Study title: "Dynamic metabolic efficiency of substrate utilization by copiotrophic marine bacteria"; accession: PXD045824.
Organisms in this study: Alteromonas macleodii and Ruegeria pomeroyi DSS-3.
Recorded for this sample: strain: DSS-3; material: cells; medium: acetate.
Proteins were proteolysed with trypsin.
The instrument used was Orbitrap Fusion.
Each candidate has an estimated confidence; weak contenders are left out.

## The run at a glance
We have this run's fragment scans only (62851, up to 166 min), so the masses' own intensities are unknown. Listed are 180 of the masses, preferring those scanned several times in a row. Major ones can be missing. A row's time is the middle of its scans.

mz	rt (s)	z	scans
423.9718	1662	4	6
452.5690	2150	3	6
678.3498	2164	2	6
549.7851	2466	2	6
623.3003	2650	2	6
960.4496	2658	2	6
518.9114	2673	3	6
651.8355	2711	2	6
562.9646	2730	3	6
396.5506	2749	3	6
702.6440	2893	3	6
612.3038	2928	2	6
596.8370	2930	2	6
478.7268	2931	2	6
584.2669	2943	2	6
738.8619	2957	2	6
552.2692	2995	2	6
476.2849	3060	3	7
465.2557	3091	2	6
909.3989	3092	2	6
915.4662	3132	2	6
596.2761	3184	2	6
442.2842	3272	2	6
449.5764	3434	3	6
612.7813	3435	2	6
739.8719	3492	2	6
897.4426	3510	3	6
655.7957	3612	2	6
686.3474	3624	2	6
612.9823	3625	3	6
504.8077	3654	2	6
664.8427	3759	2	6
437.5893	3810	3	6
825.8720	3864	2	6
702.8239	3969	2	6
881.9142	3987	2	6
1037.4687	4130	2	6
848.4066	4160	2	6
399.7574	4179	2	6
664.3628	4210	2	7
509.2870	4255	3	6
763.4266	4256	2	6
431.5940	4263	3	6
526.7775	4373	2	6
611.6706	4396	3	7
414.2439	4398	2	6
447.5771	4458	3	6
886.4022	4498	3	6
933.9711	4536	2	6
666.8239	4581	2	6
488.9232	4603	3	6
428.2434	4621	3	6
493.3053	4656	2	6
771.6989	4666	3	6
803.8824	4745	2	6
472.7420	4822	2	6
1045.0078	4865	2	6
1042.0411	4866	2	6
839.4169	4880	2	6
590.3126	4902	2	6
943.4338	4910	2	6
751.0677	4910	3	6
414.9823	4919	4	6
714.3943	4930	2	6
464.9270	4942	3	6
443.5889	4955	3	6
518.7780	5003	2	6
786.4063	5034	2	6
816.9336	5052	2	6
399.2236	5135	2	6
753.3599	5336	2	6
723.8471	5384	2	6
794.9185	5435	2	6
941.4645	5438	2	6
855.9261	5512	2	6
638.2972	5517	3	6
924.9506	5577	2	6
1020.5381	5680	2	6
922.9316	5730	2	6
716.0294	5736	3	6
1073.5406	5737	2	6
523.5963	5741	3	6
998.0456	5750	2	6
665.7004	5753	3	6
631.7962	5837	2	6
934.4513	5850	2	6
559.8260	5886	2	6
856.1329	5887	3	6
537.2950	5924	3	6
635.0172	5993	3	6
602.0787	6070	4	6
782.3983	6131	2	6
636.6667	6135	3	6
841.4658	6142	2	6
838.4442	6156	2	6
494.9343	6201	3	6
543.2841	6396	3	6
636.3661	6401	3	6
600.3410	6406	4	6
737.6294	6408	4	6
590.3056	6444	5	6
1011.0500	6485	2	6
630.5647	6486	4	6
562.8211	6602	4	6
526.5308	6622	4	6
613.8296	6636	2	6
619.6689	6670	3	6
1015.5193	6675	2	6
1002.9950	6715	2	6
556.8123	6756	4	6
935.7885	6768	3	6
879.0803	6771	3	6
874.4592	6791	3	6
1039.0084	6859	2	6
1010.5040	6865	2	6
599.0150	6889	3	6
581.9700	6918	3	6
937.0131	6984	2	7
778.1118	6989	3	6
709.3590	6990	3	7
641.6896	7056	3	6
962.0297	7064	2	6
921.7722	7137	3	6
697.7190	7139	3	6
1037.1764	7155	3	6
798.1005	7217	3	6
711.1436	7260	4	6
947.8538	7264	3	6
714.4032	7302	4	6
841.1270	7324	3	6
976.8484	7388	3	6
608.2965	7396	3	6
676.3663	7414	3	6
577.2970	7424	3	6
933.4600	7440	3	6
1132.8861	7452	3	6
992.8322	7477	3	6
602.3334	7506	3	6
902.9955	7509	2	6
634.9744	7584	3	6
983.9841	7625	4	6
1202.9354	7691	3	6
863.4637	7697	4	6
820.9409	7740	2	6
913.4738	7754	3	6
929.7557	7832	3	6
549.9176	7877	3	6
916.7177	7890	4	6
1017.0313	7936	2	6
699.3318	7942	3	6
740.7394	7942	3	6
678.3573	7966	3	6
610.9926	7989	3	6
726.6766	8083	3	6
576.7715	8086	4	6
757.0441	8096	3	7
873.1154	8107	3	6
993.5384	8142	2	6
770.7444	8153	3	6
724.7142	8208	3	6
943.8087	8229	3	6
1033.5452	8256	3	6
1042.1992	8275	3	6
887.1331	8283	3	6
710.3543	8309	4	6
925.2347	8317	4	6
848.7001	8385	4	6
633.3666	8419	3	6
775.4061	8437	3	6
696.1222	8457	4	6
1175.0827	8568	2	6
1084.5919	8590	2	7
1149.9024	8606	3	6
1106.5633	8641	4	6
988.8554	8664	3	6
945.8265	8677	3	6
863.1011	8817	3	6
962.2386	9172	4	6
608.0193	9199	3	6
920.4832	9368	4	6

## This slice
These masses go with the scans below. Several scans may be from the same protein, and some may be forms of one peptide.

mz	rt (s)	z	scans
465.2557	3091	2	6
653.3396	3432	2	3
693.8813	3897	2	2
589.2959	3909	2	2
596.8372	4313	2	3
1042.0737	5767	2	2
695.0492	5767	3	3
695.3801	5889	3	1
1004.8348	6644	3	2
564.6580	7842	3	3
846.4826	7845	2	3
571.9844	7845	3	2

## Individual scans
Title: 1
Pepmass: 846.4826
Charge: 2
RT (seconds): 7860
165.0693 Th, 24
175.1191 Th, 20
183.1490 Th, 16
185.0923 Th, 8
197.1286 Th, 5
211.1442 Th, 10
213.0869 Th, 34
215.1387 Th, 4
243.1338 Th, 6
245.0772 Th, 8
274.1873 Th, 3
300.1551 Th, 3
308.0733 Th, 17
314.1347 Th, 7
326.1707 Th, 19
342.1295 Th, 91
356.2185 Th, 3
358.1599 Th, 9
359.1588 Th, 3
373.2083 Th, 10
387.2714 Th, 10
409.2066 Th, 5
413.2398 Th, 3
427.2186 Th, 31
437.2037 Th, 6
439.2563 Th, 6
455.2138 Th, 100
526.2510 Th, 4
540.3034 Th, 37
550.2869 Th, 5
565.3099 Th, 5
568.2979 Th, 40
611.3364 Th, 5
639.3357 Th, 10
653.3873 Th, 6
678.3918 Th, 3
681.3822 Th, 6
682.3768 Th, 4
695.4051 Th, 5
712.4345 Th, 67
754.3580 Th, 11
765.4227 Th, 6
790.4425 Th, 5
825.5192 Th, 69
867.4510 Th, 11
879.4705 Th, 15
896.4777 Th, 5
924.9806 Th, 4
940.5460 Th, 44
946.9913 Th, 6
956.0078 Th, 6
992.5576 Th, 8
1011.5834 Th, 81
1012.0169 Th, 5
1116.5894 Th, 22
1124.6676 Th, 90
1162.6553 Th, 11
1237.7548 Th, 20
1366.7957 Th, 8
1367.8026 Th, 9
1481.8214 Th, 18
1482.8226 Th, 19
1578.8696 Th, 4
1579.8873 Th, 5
Proposed peptide: IPDEILADIPVELVR 0.99
Ions assigned: 175.1191 -> y1, 183.1490 -> a2, 185.0923 -> internal-PD-CO, 197.1286 -> internal-PV, 211.1442 -> b2, 213.0869 -> internal-PD, 215.1387 -> internal-EI-CO, 243.1338 -> internal-EI, 245.0772 -> internal-DE, 274.1873 -> y2, 300.1551 -> internal-LAD, 326.1707 -> b3, 342.1295 -> internal-PDE, 356.2185 -> internal-EIL, 358.1599 -> internal-DEI, 387.2714 -> y3, 413.2398 -> internal-ILAD, 427.2186 -> a4, 437.2037 -> b4-H2O, 439.2563 -> internal-IPVE, 455.2138 -> b4, 540.3034 -> a5, 550.2869 -> b5-H2O, 568.2979 -> b5, 639.3357 -> internal-PDEILA, 653.3873 -> a6, 681.3822 -> b6, 695.4051 -> y6-NH3, 712.4345 -> y6, 825.5192 -> y7, 867.4510 -> b8, 940.5460 -> y8, 1011.5834 -> y9, 1124.6676 -> y10, 1237.7548 -> y11, 1366.7957 -> y12, 1367.8026 -> y12 iso1, 1481.8214 -> y13, 1482.8226 -> y13 iso1, 1578.8696 -> y14

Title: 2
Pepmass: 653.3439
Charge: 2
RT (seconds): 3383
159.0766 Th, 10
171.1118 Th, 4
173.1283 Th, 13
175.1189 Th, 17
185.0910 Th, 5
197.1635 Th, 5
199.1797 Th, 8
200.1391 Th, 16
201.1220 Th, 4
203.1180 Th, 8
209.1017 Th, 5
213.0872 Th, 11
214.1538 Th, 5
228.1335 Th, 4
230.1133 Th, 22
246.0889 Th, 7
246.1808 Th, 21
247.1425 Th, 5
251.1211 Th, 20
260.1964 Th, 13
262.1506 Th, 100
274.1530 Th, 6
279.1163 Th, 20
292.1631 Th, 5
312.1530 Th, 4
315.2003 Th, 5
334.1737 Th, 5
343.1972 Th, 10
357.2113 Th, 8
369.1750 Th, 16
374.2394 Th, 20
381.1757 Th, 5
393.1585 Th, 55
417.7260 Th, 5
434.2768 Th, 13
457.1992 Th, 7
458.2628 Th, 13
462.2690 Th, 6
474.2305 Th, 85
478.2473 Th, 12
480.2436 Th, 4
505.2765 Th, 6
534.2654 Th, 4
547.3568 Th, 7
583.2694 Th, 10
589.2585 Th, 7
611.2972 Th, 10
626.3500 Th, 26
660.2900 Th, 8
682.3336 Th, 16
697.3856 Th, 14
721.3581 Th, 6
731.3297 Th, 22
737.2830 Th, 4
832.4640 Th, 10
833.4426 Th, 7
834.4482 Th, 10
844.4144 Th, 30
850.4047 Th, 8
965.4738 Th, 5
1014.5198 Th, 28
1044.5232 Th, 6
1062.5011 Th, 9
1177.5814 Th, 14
Proposed peptide: KYGIIAADPDSR 0.99
Ions assigned: 171.1118 -> internal-GI, 175.1189 -> y1, 185.0910 -> internal-DP-CO, 213.0872 -> internal-DP, 262.1506 -> y2, 274.1530 -> b2-H2O, 292.1631 -> b2, 334.1737 -> internal-YGI, 434.2768 -> a4, 457.1992 -> y4-NH3, 462.2690 -> b4, 474.2305 -> y4, 589.2585 -> y5, 660.2900 -> y6, 731.3297 -> y7, 844.4144 -> y8, 1014.5198 -> y10, 1177.5814 -> y11

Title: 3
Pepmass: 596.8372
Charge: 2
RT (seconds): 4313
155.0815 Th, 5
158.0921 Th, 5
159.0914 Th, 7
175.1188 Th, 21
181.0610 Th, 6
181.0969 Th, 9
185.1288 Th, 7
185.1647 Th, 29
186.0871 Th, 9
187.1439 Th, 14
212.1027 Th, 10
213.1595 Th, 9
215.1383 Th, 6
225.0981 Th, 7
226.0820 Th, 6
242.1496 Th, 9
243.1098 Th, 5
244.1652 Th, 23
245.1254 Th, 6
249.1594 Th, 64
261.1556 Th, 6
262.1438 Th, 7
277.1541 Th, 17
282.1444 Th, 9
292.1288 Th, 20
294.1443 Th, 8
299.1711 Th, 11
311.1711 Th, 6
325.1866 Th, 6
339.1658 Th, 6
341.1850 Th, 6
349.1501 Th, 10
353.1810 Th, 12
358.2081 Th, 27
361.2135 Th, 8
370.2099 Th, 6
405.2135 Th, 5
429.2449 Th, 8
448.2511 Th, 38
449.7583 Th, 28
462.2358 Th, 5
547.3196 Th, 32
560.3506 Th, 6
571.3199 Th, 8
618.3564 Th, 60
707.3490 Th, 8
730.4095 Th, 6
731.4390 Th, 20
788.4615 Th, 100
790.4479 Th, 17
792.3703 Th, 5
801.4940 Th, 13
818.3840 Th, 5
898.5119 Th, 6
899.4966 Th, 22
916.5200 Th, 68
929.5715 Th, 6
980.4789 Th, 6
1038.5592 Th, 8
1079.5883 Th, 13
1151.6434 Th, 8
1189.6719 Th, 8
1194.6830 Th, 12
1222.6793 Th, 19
Proposed peptide: IYQGLAVSVSR 0.99
Ions assigned: 158.0921 -> y1-NH3, 175.1188 -> y1, 185.1288 -> internal-LA, 186.0871 -> internal-QG, 242.1496 -> internal-GLA, 245.1254 -> y2-NH3, 249.1594 -> a2, 277.1541 -> b2, 292.1288 -> internal-YQ, 299.1711 -> internal-QGL, 349.1501 -> internal-YQG, 370.2099 -> internal-QGLA, 405.2135 -> b3, 448.2511 -> y4, 449.7583 -> y9-H2O²⁺, 462.2358 -> b4, 547.3196 -> y5, 618.3564 -> y6, 731.4390 -> y7, 788.4615 -> y8, 898.5119 -> y9-H2O, 899.4966 -> y9-NH3, 916.5200 -> y9, 1079.5883 -> y10

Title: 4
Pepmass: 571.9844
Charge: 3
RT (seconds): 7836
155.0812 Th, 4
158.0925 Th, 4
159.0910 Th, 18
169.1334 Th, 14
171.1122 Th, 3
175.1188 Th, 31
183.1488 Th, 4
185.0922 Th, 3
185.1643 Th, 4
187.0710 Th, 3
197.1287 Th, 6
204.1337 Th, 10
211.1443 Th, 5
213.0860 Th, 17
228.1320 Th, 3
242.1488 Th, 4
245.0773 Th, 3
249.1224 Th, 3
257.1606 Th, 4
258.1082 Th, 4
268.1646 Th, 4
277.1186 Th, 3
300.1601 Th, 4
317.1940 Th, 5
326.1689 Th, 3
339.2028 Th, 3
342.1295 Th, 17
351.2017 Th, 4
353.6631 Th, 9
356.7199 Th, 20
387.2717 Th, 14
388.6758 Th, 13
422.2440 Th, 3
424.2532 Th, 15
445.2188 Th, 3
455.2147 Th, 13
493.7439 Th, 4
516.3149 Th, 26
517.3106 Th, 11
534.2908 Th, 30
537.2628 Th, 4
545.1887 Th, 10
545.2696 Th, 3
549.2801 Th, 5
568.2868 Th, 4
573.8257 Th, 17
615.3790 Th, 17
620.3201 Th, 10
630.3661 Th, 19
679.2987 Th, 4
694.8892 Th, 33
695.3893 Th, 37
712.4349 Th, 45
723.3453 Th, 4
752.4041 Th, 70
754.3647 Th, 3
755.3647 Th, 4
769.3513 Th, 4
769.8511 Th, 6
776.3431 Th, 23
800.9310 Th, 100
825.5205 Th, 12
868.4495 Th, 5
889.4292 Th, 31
Against scan 1, the neutral mass is about 21.98 Da heavier. Recurring here: that scan's b2, b3, b4, b5, y1, y3, y6 and y7. Moved by the same mass: scan 1's b8 to 889.4292.
Proposed peptide: IPDEILADIPVELVR with a sodium ion in place of a proton (+21.982 Da); the site is not settled 0.90
Ions assigned: 158.0925 -> y1-NH3, 169.1334 -> internal-PV-CO, 175.1188 -> y1, 183.1488 -> a2, 185.0922 -> internal-PD-CO, 197.1287 -> internal-PV, 211.1443 -> b2, 213.0860 -> internal-PD, 245.0773 -> internal-DE, 257.1606 -> y2-NH3, 326.1689 -> b3, 342.1295 -> internal-PDE, 356.7199 -> y6²⁺, 387.2717 -> y3, 455.2147 -> b4, 516.3149 -> y4, 534.2908 -> y14³⁺, 568.2868 -> b5, 573.8257 -> y10²⁺, 615.3790 -> y5, 630.3661 -> y11²⁺, 694.8892 -> y12²⁺, 695.3893 -> y12²⁺ iso1, 712.4349 -> y6, 800.9310 -> y14²⁺, 825.5205 -> y7, 889.4292 -> b8

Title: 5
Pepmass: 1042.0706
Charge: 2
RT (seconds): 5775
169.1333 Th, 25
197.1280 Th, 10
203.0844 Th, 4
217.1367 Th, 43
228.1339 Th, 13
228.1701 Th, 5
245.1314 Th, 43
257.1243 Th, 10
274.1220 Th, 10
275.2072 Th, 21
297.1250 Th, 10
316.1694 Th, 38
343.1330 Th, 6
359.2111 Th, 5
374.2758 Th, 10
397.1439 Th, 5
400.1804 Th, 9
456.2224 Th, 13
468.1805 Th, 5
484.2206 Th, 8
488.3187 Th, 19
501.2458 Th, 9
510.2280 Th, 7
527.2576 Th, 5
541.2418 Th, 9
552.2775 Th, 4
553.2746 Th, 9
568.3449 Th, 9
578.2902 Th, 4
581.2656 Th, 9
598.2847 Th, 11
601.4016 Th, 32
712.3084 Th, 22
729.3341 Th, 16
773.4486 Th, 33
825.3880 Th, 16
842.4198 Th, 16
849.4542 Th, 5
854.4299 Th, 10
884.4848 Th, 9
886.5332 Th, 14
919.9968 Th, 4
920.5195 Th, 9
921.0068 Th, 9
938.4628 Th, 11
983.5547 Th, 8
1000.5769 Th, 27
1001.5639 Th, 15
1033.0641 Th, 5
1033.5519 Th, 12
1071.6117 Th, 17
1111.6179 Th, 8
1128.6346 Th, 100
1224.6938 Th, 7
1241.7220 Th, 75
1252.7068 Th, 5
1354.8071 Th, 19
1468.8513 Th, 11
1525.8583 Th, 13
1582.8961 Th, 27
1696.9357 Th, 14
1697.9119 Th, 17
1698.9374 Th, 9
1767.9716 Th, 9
Proposed peptide: IMAANGGNILGANIGDLNVKK 0.99
Ions assigned: 203.0844 -> internal-MA, 217.1367 -> a2, 228.1339 -> internal-NI, 228.1701 -> internal-VK, 245.1314 -> b2, 257.1243 -> internal-AAN, 274.1220 -> internal-MAA, 275.2072 -> y2, 316.1694 -> b3, 343.1330 -> internal-NGGN, 374.2758 -> y3, 400.1804 -> internal-NIGD, 484.2206 -> b5-NH3, 488.3187 -> y4, 501.2458 -> b5, 541.2418 -> b6-NH3, 601.4016 -> y5, 712.3084 -> b8-NH3, 729.3341 -> b8, 773.4486 -> y7, 825.3880 -> b9-NH3, 842.4198 -> b9, 884.4848 -> y18²⁺, 886.5332 -> y8, 919.9968 -> y19²⁺, 938.4628 -> b10-NH3, 983.5547 -> y9-NH3, 1000.5769 -> y9, 1033.0641 -> p-H2O²⁺, 1033.5519 -> p-NH3²⁺, 1071.6117 -> y10, 1111.6179 -> y11-NH3, 1128.6346 -> y11, 1224.6938 -> y12-NH3, 1241.7220 -> y12, 1354.8071 -> y13, 1468.8513 -> y14, 1525.8583 -> y15, 1582.8961 -> y16, 1696.9357 -> y17, 1767.9716 -> y18

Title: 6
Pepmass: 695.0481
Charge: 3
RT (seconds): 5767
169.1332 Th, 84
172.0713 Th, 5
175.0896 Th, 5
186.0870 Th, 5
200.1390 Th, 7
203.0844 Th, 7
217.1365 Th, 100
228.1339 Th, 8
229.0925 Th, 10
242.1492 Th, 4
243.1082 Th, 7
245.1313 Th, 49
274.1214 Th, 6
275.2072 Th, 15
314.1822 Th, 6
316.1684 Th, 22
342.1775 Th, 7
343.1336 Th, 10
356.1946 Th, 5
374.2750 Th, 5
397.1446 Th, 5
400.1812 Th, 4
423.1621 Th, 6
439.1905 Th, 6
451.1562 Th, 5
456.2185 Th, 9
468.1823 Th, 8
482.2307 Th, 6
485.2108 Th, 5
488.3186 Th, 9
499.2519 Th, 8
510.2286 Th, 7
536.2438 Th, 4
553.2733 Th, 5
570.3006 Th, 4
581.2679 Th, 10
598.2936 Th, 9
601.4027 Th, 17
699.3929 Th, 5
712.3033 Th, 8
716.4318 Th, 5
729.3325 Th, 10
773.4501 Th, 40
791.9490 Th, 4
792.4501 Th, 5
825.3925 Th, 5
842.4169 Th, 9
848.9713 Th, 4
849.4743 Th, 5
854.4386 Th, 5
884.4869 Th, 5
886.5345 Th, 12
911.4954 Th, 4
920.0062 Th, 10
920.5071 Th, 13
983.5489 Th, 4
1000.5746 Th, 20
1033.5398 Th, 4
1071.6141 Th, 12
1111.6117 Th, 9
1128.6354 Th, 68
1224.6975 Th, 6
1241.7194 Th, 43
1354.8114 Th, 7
The same neutral mass as scan 5, at another charge and at about the same time. The peaks in common include scan 5's y8, y9, y10, y11, y12, y13, y18²⁺ and y19²⁺.
Proposed peptide: IMAANGGNILGANIGDLNVKK 0.99
Ions assigned: 172.0713 -> internal-NG, 175.0896 -> internal-MA-CO, 186.0870 -> internal-AN, 200.1390 -> internal-NI-CO, 203.0844 -> internal-MA, 217.1365 -> a2, 228.1339 -> internal-NI, 229.0925 -> internal-NGG, 242.1492 -> internal-LGA, 243.1082 -> internal-ANG, 245.1313 -> b2, 274.1214 -> internal-MAA, 275.2072 -> y2, 316.1684 -> b3, 342.1775 -> internal-GGNI, 343.1336 -> internal-NGGN, 356.1946 -> internal-LGAN, 374.2750 -> y3, 400.1812 -> internal-NIGD, 488.3186 -> y4, 601.4027 -> y5, 712.3033 -> b8-NH3, 716.4318 -> y6, 729.3325 -> b8, 773.4501 -> y7, 791.9490 -> y16²⁺, 792.4501 -> y16²⁺ iso1, 825.3925 -> b9-NH3, 842.4169 -> b9, 848.9713 -> y17²⁺, 849.4743 -> y17²⁺ iso1, 884.4869 -> y18²⁺, 886.5345 -> y8, 911.4954 -> y19-NH3²⁺, 920.0062 -> y19²⁺, 920.5071 -> y19²⁺ iso1, 983.5489 -> y9-NH3, 1000.5746 -> y9, 1071.6141 -> y10, 1111.6117 -> y11-NH3, 1128.6354 -> y11, 1224.6975 -> y12-NH3, 1241.7194 -> y12, 1354.8114 -> y13

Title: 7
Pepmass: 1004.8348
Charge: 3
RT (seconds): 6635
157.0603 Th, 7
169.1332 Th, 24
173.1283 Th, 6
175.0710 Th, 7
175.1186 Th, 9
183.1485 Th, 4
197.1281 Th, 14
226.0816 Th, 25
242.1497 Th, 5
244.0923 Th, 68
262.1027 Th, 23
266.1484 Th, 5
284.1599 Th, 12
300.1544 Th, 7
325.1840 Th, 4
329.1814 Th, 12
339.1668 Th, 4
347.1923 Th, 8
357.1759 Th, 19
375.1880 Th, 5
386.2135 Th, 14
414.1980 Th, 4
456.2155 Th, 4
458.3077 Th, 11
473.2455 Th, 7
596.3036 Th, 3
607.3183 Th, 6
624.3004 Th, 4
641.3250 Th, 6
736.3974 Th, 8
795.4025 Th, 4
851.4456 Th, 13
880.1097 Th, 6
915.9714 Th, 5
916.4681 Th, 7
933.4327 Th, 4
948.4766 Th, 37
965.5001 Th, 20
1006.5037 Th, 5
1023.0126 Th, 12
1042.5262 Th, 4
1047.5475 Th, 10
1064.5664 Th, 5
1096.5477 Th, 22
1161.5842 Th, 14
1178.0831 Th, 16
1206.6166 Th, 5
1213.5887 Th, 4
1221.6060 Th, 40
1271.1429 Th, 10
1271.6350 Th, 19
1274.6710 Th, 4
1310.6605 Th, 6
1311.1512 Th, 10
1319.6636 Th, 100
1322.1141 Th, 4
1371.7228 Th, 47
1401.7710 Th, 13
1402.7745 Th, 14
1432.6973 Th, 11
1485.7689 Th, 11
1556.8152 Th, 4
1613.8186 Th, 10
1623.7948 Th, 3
Proposed peptide: SSSLPVSYFDVELRPISTTSGTTNPSNR 0.98
Ions assigned: 157.0603 -> b2-H2O, 169.1332 -> internal-PV-CO, 175.0710 -> b2, 175.1186 -> y1, 197.1281 -> internal-PV, 244.0923 -> b3-H2O, 262.1027 -> b3, 266.1484 -> internal-PVS-H2O, 284.1599 -> internal-PVS, 347.1923 -> a4, 357.1759 -> b4-H2O, 375.1880 -> b4, 414.1980 -> internal-TTNP, 456.2155 -> y4-NH3, 473.2455 -> y4, 851.4456 -> y16²⁺, 915.9714 -> y17²⁺, 916.4681 -> y17²⁺ iso1, 933.4327 -> y9, 965.5001 -> y18²⁺, 1023.0126 -> y19²⁺, 1096.5477 -> y20²⁺, 1178.0831 -> y21²⁺, 1221.6060 -> y22²⁺, 1311.1512 -> y24-NH3²⁺, 1319.6636 -> y24²⁺, 1432.6973 -> y14

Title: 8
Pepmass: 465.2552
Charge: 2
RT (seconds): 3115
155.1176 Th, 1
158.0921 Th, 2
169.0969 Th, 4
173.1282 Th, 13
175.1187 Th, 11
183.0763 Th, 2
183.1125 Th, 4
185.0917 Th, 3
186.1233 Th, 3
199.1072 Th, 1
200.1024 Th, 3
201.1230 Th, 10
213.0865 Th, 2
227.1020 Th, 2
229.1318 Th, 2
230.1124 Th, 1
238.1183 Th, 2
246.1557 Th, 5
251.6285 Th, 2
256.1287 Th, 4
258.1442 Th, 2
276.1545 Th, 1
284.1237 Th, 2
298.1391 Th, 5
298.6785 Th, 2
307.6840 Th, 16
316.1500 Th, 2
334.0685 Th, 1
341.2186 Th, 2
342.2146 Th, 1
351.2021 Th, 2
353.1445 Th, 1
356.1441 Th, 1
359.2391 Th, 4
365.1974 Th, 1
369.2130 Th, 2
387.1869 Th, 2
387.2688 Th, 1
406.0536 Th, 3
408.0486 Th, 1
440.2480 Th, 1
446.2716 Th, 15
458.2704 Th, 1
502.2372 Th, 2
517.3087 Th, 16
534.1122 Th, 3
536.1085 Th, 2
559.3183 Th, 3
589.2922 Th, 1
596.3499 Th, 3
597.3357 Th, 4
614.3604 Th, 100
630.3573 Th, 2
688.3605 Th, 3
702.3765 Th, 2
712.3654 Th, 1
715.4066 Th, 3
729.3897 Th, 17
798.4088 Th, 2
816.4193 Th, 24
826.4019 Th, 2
Proposed peptide: ISDPASIAR 0.99
Ions assigned: 158.0921 -> y1-NH3, 169.0969 -> internal-PA, 173.1282 -> a2, 175.1187 -> y1, 183.1125 -> b2-H2O, 185.0917 -> internal-DP-CO, 201.1230 -> b2, 213.0865 -> internal-DP, 229.1318 -> y2-NH3, 238.1183 -> internal-PAS-H2O, 246.1557 -> y2, 256.1287 -> internal-PAS, 284.1237 -> internal-DPA, 298.1391 -> b3-H2O, 298.6785 -> y6-H2O²⁺, 307.6840 -> y6²⁺, 316.1500 -> b3, 342.2146 -> y3-NH3, 359.2391 -> y3, 365.1974 -> y7²⁺, 369.2130 -> internal-PASI, 440.2480 -> internal-PASIA, 446.2716 -> y4, 517.3087 -> y5, 596.3499 -> y6-H2O, 597.3357 -> y6-NH3, 614.3604 -> y6, 712.3654 -> y7-NH3, 729.3897 -> y7, 798.4088 -> y8-H2O, 816.4193 -> y8

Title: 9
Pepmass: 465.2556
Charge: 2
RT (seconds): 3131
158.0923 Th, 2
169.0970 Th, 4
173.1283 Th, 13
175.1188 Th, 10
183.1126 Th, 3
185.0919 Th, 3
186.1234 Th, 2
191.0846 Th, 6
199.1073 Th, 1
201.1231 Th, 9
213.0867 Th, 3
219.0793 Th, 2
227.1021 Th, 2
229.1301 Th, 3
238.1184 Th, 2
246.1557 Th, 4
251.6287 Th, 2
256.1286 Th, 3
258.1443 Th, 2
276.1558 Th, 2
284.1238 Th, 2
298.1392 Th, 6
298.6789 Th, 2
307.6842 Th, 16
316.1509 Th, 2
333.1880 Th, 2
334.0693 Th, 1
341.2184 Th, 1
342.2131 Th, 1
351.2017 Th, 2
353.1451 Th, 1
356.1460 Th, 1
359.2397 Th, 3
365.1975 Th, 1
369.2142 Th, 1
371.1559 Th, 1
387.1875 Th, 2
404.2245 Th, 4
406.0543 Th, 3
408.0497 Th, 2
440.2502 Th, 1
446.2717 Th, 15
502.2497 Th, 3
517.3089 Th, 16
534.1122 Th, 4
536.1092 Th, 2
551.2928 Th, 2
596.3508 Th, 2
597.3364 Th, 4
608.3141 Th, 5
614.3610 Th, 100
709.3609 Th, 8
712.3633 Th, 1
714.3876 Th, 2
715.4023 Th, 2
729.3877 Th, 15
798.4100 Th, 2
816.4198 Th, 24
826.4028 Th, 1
The same precursor as scan 8 and at about the same time. Shared peaks include that scan's y3, y4, y5, y6, y6²⁺, y7, y7²⁺ and y8.
Proposed peptide: ISDPASIAR 0.99
Ions assigned: 158.0923 -> y1-NH3, 169.0970 -> internal-PA, 173.1283 -> a2, 175.1188 -> y1, 183.1126 -> b2-H2O, 185.0919 -> internal-DP-CO, 201.1231 -> b2, 213.0867 -> internal-DP, 229.1301 -> y2-NH3, 238.1184 -> internal-PAS-H2O, 246.1557 -> y2, 256.1286 -> internal-PAS, 284.1238 -> internal-DPA, 298.1392 -> b3-H2O, 298.6789 -> y6-H2O²⁺, 307.6842 -> y6²⁺, 316.1509 -> b3, 342.2131 -> y3-NH3, 359.2397 -> y3, 365.1975 -> y7²⁺, 369.2142 -> internal-PASI, 371.1559 -> internal-SDPA, 440.2502 -> internal-PASIA, 446.2717 -> y4, 517.3089 -> y5, 596.3508 -> y6-H2O, 597.3364 -> y6-NH3, 614.3610 -> y6, 712.3633 -> y7-NH3, 729.3877 -> y7, 798.4100 -> y8-H2O, 816.4198 -> y8

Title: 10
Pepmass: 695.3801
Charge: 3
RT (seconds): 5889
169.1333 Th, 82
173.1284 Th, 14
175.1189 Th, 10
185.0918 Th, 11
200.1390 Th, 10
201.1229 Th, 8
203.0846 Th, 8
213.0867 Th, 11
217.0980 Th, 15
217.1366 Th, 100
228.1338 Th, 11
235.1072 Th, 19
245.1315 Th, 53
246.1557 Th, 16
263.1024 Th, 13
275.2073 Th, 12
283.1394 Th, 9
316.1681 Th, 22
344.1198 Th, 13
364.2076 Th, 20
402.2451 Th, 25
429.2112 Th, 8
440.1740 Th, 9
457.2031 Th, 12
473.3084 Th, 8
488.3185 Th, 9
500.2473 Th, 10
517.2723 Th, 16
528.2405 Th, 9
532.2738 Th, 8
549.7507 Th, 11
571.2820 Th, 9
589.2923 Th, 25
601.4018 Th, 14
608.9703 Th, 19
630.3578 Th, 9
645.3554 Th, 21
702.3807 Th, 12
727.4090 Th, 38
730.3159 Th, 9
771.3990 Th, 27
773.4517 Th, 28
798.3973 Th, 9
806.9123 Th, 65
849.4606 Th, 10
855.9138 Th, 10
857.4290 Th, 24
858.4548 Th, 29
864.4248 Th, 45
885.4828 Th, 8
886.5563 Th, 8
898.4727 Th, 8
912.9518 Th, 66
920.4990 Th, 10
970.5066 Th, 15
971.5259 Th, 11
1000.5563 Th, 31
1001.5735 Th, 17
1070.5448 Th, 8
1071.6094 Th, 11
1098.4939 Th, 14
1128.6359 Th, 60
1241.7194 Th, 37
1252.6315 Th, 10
Compared with scan 5, this peptide measures about 0.99 Da heavier. Recurring here: scan 5's b3, y2, y4, y5, y7, y10, y11 and y12. Moved by the same mass, divided by the ion's charge: that scan's b8 to 730.3159, y19²⁺ to 920.4990.
Proposed peptide: IMAAN(+0.98)GGNILGANIGDLNVKK 0.80; IMAANGGN(+0.98)ILGANIGDLNVKK 0.15
Localization is not certain.
Ions assigned (first sequence): 217.1366 -> a2, 245.1315 -> b2, 275.2073 -> y2, 316.1681 -> b3, 344.1198 -> internal-N(+0.98)GGN, 488.3185 -> y4, 601.4018 -> y5, 730.3159 -> b8, 773.4517 -> y7, 849.4606 -> y17²⁺, 920.4990 -> y19²⁺, 1071.6094 -> y10, 1128.6359 -> y11, 1241.7194 -> y12

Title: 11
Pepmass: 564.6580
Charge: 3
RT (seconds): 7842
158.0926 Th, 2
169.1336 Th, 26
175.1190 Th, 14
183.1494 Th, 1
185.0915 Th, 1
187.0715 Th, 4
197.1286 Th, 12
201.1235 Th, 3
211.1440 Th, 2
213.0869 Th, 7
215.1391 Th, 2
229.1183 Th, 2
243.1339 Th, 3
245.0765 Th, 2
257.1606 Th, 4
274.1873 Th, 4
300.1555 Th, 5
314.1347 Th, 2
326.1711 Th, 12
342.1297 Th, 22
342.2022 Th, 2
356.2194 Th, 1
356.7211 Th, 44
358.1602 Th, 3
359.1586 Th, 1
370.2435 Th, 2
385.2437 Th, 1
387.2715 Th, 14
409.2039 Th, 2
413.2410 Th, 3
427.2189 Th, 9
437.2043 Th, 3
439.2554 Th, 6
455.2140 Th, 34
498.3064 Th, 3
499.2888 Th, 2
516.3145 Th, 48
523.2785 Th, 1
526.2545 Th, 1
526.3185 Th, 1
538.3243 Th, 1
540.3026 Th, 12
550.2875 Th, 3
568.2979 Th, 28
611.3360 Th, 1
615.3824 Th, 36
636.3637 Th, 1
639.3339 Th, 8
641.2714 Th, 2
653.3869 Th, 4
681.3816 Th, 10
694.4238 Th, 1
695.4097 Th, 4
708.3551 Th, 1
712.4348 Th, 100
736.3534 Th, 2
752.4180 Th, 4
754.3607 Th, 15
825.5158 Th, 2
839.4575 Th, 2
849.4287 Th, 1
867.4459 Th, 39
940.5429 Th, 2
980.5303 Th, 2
Same neutral mass as scan 1, at another charge and at about the same time. Recurring here: scan 1's b6, b8, y1, y2, y3, y6, y7 and y8.
Proposed peptide: IPDEILADIPVELVR 0.99
Ions assigned: 158.0926 -> y1-NH3, 169.1336 -> internal-PV-CO, 175.1190 -> y1, 183.1494 -> a2, 185.0915 -> internal-PD-CO, 187.0715 -> internal-AD, 197.1286 -> internal-PV, 201.1235 -> internal-DI-CO, 211.1440 -> b2, 213.0869 -> internal-PD, 215.1391 -> internal-EI-CO, 229.1183 -> internal-DI, 243.1339 -> internal-EI, 245.0765 -> internal-DE, 257.1606 -> y2-NH3, 274.1873 -> y2, 300.1555 -> internal-LAD, 326.1711 -> b3, 342.1297 -> internal-PDE, 342.2022 -> internal-VEL, 356.2194 -> internal-EIL, 356.7211 -> y6²⁺, 358.1602 -> internal-DEI, 370.2435 -> y3-NH3, 387.2715 -> y3, 413.2410 -> internal-ILAD, 427.2189 -> a4, 437.2043 -> b4-H2O, 439.2554 -> internal-IPVE, 455.2140 -> b4, 498.3064 -> y4-H2O, 499.2888 -> y4-NH3, 516.3145 -> y4, 538.3243 -> internal-PVELV, 540.3026 -> a5, 550.2875 -> b5-H2O, 568.2979 -> b5, 615.3824 -> y5, 639.3339 -> internal-PDEILA, 653.3869 -> a6, 681.3816 -> b6, 694.4238 -> y6-H2O, 695.4097 -> y6-NH3, 712.4348 -> y6, 752.4180 -> b7, 825.5158 -> y7, 849.4287 -> b8-H2O, 867.4459 -> b8, 940.5429 -> y8, 980.5303 -> b9

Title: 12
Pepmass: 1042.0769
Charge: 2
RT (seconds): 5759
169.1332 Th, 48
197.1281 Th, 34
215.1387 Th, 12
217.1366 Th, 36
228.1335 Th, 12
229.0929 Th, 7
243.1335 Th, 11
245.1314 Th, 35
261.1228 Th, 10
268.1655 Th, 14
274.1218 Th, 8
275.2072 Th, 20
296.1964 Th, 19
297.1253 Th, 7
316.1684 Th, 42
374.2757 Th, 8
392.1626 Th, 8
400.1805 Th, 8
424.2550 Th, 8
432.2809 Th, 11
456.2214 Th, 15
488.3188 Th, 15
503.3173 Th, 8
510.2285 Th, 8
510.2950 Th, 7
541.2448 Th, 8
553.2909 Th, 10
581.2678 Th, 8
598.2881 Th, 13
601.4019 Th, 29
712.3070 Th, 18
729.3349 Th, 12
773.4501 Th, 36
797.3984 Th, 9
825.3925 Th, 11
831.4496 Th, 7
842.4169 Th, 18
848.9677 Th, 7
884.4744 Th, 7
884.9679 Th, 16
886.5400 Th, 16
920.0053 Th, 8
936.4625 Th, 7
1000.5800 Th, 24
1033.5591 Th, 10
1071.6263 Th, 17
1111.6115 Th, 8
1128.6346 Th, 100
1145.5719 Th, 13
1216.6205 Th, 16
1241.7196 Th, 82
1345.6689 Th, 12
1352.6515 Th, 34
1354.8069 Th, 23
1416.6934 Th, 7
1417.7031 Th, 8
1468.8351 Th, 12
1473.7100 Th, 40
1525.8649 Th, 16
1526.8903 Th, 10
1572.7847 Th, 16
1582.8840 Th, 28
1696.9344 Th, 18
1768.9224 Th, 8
The same precursor as scan 5 and at about the same time. Recurring here: scan 5's y11, y12, y13, y14, y15, y16, y17 and y19²⁺.
Proposed peptide: IMAANGGNILGANIGDLNVKK 0.90
Ions assigned: 217.1366 -> a2, 228.1335 -> internal-NI, 229.0929 -> internal-NGG, 245.1314 -> b2, 274.1218 -> internal-MAA, 275.2072 -> y2, 316.1684 -> b3, 374.2757 -> y3, 400.1805 -> internal-NIGD, 488.3188 -> y4, 541.2448 -> b6-NH3, 601.4019 -> y5, 712.3070 -> b8-NH3, 729.3349 -> b8, 773.4501 -> y7, 825.3925 -> b9-NH3, 842.4169 -> b9, 848.9677 -> y17²⁺, 886.5400 -> y8, 920.0053 -> y19²⁺, 1000.5800 -> y9, 1033.5591 -> p-NH3²⁺, 1111.6115 -> y11-NH3, 1128.6346 -> y11, 1241.7196 -> y12, 1354.8069 -> y13, 1468.8351 -> y14, 1525.8649 -> y15, 1582.8840 -> y16, 1696.9344 -> y17
Probable co-eluting peptide: ELAPVVGAEADQAEQAATLAK, charge 2, m/z 1041.54; its peaks: 243.1335 -> b2, 432.2809 -> y4, 503.3173 -> y5, 510.2950 -> b5, 831.4496 -> y8, 1145.5719 -> y11, 1216.6205 -> y12, 1416.6934 -> y14, 1473.7100 -> y15, 1572.7847 -> y16

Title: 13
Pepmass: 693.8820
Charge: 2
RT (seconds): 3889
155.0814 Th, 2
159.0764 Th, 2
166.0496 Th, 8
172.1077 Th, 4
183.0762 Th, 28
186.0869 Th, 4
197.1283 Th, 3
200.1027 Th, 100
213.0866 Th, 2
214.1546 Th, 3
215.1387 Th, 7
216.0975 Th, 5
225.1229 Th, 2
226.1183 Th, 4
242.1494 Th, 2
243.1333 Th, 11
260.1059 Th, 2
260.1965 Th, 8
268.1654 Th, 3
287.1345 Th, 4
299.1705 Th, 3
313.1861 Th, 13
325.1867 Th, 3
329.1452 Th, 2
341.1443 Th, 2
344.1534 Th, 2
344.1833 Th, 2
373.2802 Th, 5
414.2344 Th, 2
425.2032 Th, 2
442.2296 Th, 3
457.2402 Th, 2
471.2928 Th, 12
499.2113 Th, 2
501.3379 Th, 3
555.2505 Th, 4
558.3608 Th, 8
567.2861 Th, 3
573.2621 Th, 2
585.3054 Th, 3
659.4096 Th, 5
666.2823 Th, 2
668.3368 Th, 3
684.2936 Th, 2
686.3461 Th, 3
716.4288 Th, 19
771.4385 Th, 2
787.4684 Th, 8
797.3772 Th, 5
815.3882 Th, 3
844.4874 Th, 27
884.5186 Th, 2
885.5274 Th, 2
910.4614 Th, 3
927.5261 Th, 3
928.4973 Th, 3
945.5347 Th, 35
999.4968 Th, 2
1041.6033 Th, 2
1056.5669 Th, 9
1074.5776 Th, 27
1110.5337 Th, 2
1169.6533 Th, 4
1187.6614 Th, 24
Proposed peptide: AQIETGAGTGQILK 0.99
Ions assigned: 159.0764 -> internal-TG, 172.1077 -> a2, 183.0762 -> b2-NH3, 186.0869 -> internal-GQ, 200.1027 -> b2, 214.1546 -> internal-QI-CO, 215.1387 -> internal-IE-CO, 225.1229 -> internal-IE-H2O, 242.1494 -> internal-QI, 243.1333 -> internal-IE, 260.1965 -> y2, 287.1345 -> internal-TGQ, 299.1705 -> internal-GQI, 313.1861 -> b3, 344.1833 -> internal-IET, 373.2802 -> y3, 414.2344 -> y9-NH3²⁺, 425.2032 -> b4-NH3, 442.2296 -> b4, 501.3379 -> y4, 558.3608 -> y5, 659.4096 -> y6, 716.4288 -> y7, 787.4684 -> y8, 844.4874 -> y9, 927.5261 -> y10-H2O, 945.5347 -> y10, 1056.5669 -> y11-H2O, 1074.5776 -> y11, 1110.5337 -> b12-NH3, 1169.6533 -> y12-H2O, 1187.6614 -> y12
Probable co-eluting peptide: SQQGVINSVPQVK, charge 2, m/z 692.38; its peaks: 216.0975 -> b2, 344.1534 -> b3, 471.2928 -> y4, 771.4385 -> y7, 884.5186 -> y8

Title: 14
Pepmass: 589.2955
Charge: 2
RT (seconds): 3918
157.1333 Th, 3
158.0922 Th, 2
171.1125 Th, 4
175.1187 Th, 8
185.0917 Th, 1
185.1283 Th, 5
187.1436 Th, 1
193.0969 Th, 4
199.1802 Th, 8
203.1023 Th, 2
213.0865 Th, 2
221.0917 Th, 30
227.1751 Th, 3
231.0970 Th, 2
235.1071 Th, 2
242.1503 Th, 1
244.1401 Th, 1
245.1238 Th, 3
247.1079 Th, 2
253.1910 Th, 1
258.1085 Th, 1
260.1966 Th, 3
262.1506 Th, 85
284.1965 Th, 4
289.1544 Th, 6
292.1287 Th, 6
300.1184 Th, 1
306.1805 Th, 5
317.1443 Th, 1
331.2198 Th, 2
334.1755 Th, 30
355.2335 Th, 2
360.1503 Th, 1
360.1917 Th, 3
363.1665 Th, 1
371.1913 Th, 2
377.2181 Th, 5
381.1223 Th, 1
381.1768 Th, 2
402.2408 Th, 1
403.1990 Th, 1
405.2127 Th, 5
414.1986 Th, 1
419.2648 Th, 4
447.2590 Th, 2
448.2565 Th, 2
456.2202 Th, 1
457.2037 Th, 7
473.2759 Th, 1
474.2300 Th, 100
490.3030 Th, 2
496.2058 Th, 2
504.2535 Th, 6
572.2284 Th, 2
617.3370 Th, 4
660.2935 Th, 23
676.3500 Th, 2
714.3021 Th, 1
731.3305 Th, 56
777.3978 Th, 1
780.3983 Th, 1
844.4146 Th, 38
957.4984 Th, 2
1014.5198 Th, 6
Relative to scan 2, this peptide measures about 128.10 Da lighter. The peaks in common include scan 2's y1, y2, y4, y6, y7, y8 and y10. Shifted by that mass: that scan's b4 to 334.1755 (b3 here).
Proposed peptide: YGIIAADPDSR 0.99
Ions assigned: 157.1333 -> internal-IA-CO, 158.0922 -> y1-NH3, 171.1125 -> internal-GI, 175.1187 -> y1, 185.0917 -> internal-DP-CO, 185.1283 -> internal-IA, 193.0969 -> a2, 199.1802 -> internal-II-CO, 213.0865 -> internal-DP, 221.0917 -> b2, 227.1751 -> internal-II, 244.1401 -> y2-H2O, 245.1238 -> y2-NH3, 258.1085 -> internal-AAD, 262.1506 -> y2, 284.1965 -> internal-GII, 300.1184 -> internal-PDS, 306.1805 -> a3, 334.1755 -> b3, 355.2335 -> internal-GIIA, 360.1503 -> y3-NH3, 371.1913 -> internal-IAAD, 414.1986 -> y8-NH3²⁺, 419.2648 -> a4, 447.2590 -> b4, 456.2202 -> y4-H2O, 457.2037 -> y4-NH3, 474.2300 -> y4, 572.2284 -> y5-NH3, 660.2935 -> y6, 714.3021 -> y7-NH3, 731.3305 -> y7, 844.4146 -> y8, 957.4984 -> y9, 1014.5198 -> y10

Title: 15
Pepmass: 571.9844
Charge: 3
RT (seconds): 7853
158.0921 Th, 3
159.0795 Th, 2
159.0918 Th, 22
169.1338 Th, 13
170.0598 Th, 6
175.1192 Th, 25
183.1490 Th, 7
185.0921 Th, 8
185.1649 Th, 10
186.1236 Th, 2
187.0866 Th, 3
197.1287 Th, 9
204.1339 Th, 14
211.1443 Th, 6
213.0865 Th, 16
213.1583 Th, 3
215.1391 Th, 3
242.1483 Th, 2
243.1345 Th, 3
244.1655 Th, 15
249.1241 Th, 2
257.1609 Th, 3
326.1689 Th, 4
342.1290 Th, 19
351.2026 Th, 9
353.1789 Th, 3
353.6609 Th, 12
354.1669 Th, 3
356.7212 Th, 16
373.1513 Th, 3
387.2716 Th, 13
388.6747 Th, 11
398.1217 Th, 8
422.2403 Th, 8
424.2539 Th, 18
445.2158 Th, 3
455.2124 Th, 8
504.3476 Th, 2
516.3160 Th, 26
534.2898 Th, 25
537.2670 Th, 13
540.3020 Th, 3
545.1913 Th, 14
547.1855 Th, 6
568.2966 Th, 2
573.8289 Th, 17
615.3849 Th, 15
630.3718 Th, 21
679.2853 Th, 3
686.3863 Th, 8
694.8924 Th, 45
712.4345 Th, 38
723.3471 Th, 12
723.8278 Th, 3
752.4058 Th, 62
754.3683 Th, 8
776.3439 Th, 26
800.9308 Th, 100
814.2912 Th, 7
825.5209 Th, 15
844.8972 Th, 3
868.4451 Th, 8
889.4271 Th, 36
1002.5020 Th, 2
Same precursor as scan 4 and at about the same time. The peaks in common include that scan's y6, y6²⁺, y7, y10²⁺, y11²⁺, y12²⁺, y14²⁺ and y14³⁺.
Proposed peptide: IPDEILADIPVELVR and a sodium ion in place of a proton (+21.982 Da), position not fixed by the fragments 0.90
Ions assigned: 158.0921 -> y1-NH3, 169.1338 -> internal-PV-CO, 175.1192 -> y1, 183.1490 -> a2, 185.0921 -> internal-PD-CO, 185.1649 -> internal-LV-CO, 197.1287 -> internal-PV, 211.1443 -> b2, 213.0865 -> internal-PD, 213.1583 -> internal-LV, 215.1391 -> internal-EI-CO, 243.1345 -> internal-EI, 257.1609 -> y2-NH3, 326.1689 -> b3, 342.1290 -> internal-PDE, 356.7212 -> y6²⁺, 387.2716 -> y3, 455.2124 -> b4, 516.3160 -> y4, 534.2898 -> y14³⁺, 540.3020 -> a5, 568.2966 -> b5, 573.8289 -> y10²⁺, 615.3849 -> y5, 630.3718 -> y11²⁺, 686.3863 -> y12-NH3²⁺, 694.8924 -> y12²⁺, 712.4345 -> y6, 800.9308 -> y14²⁺, 825.5209 -> y7, 889.4271 -> b8, 1002.5020 -> b9

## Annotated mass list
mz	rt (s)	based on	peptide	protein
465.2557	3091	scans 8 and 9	ISDPASIAR	Lipoprotein (Q5LW39)
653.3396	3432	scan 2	KYGIIAADPDSR	Lipoprotein (Q5LW39)
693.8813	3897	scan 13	AQIETGAGTGQILK	Lipoprotein (Q5LW39)
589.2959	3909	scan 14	YGIIAADPDSR	Lipoprotein (Q5LW39)
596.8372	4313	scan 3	IYQGLAVSVSR	Lipoprotein (Q5LW39)
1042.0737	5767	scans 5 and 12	IMAANGGNILGANIGDLNVKK	Lipoprotein (Q5LW39)
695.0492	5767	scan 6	IMAANGGNILGANIGDLNVKK	Lipoprotein (Q5LW39)
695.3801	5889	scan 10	IMAAN(+0.98)GGNILGANIGDLNVKK (site uncertain)	Lipoprotein (Q5LW39)
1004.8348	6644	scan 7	SSSLPVSYFDVELRPISTTSGTTNPSNR	Lipoprotein (Q5LW39)
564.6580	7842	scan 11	IPDEILADIPVELVR	Lipoprotein (Q5LW39)
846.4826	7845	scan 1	IPDEILADIPVELVR	Lipoprotein (Q5LW39)
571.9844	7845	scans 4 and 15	IPDEILADIPVELVR plus a sodium ion in place of a proton (+21.982 Da), site not determined	Lipoprotein (Q5LW39)

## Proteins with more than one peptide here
- Scans 1, 2, 3, 4, 5, 6, 7, 8, 9, 10, 11, 12, 13, 14 and 15: 8 peptides of Lipoprotein (SPO0504, Q5LW39). These scans cover residues 45-110, 114-127 and 153-182 of its 207 residues.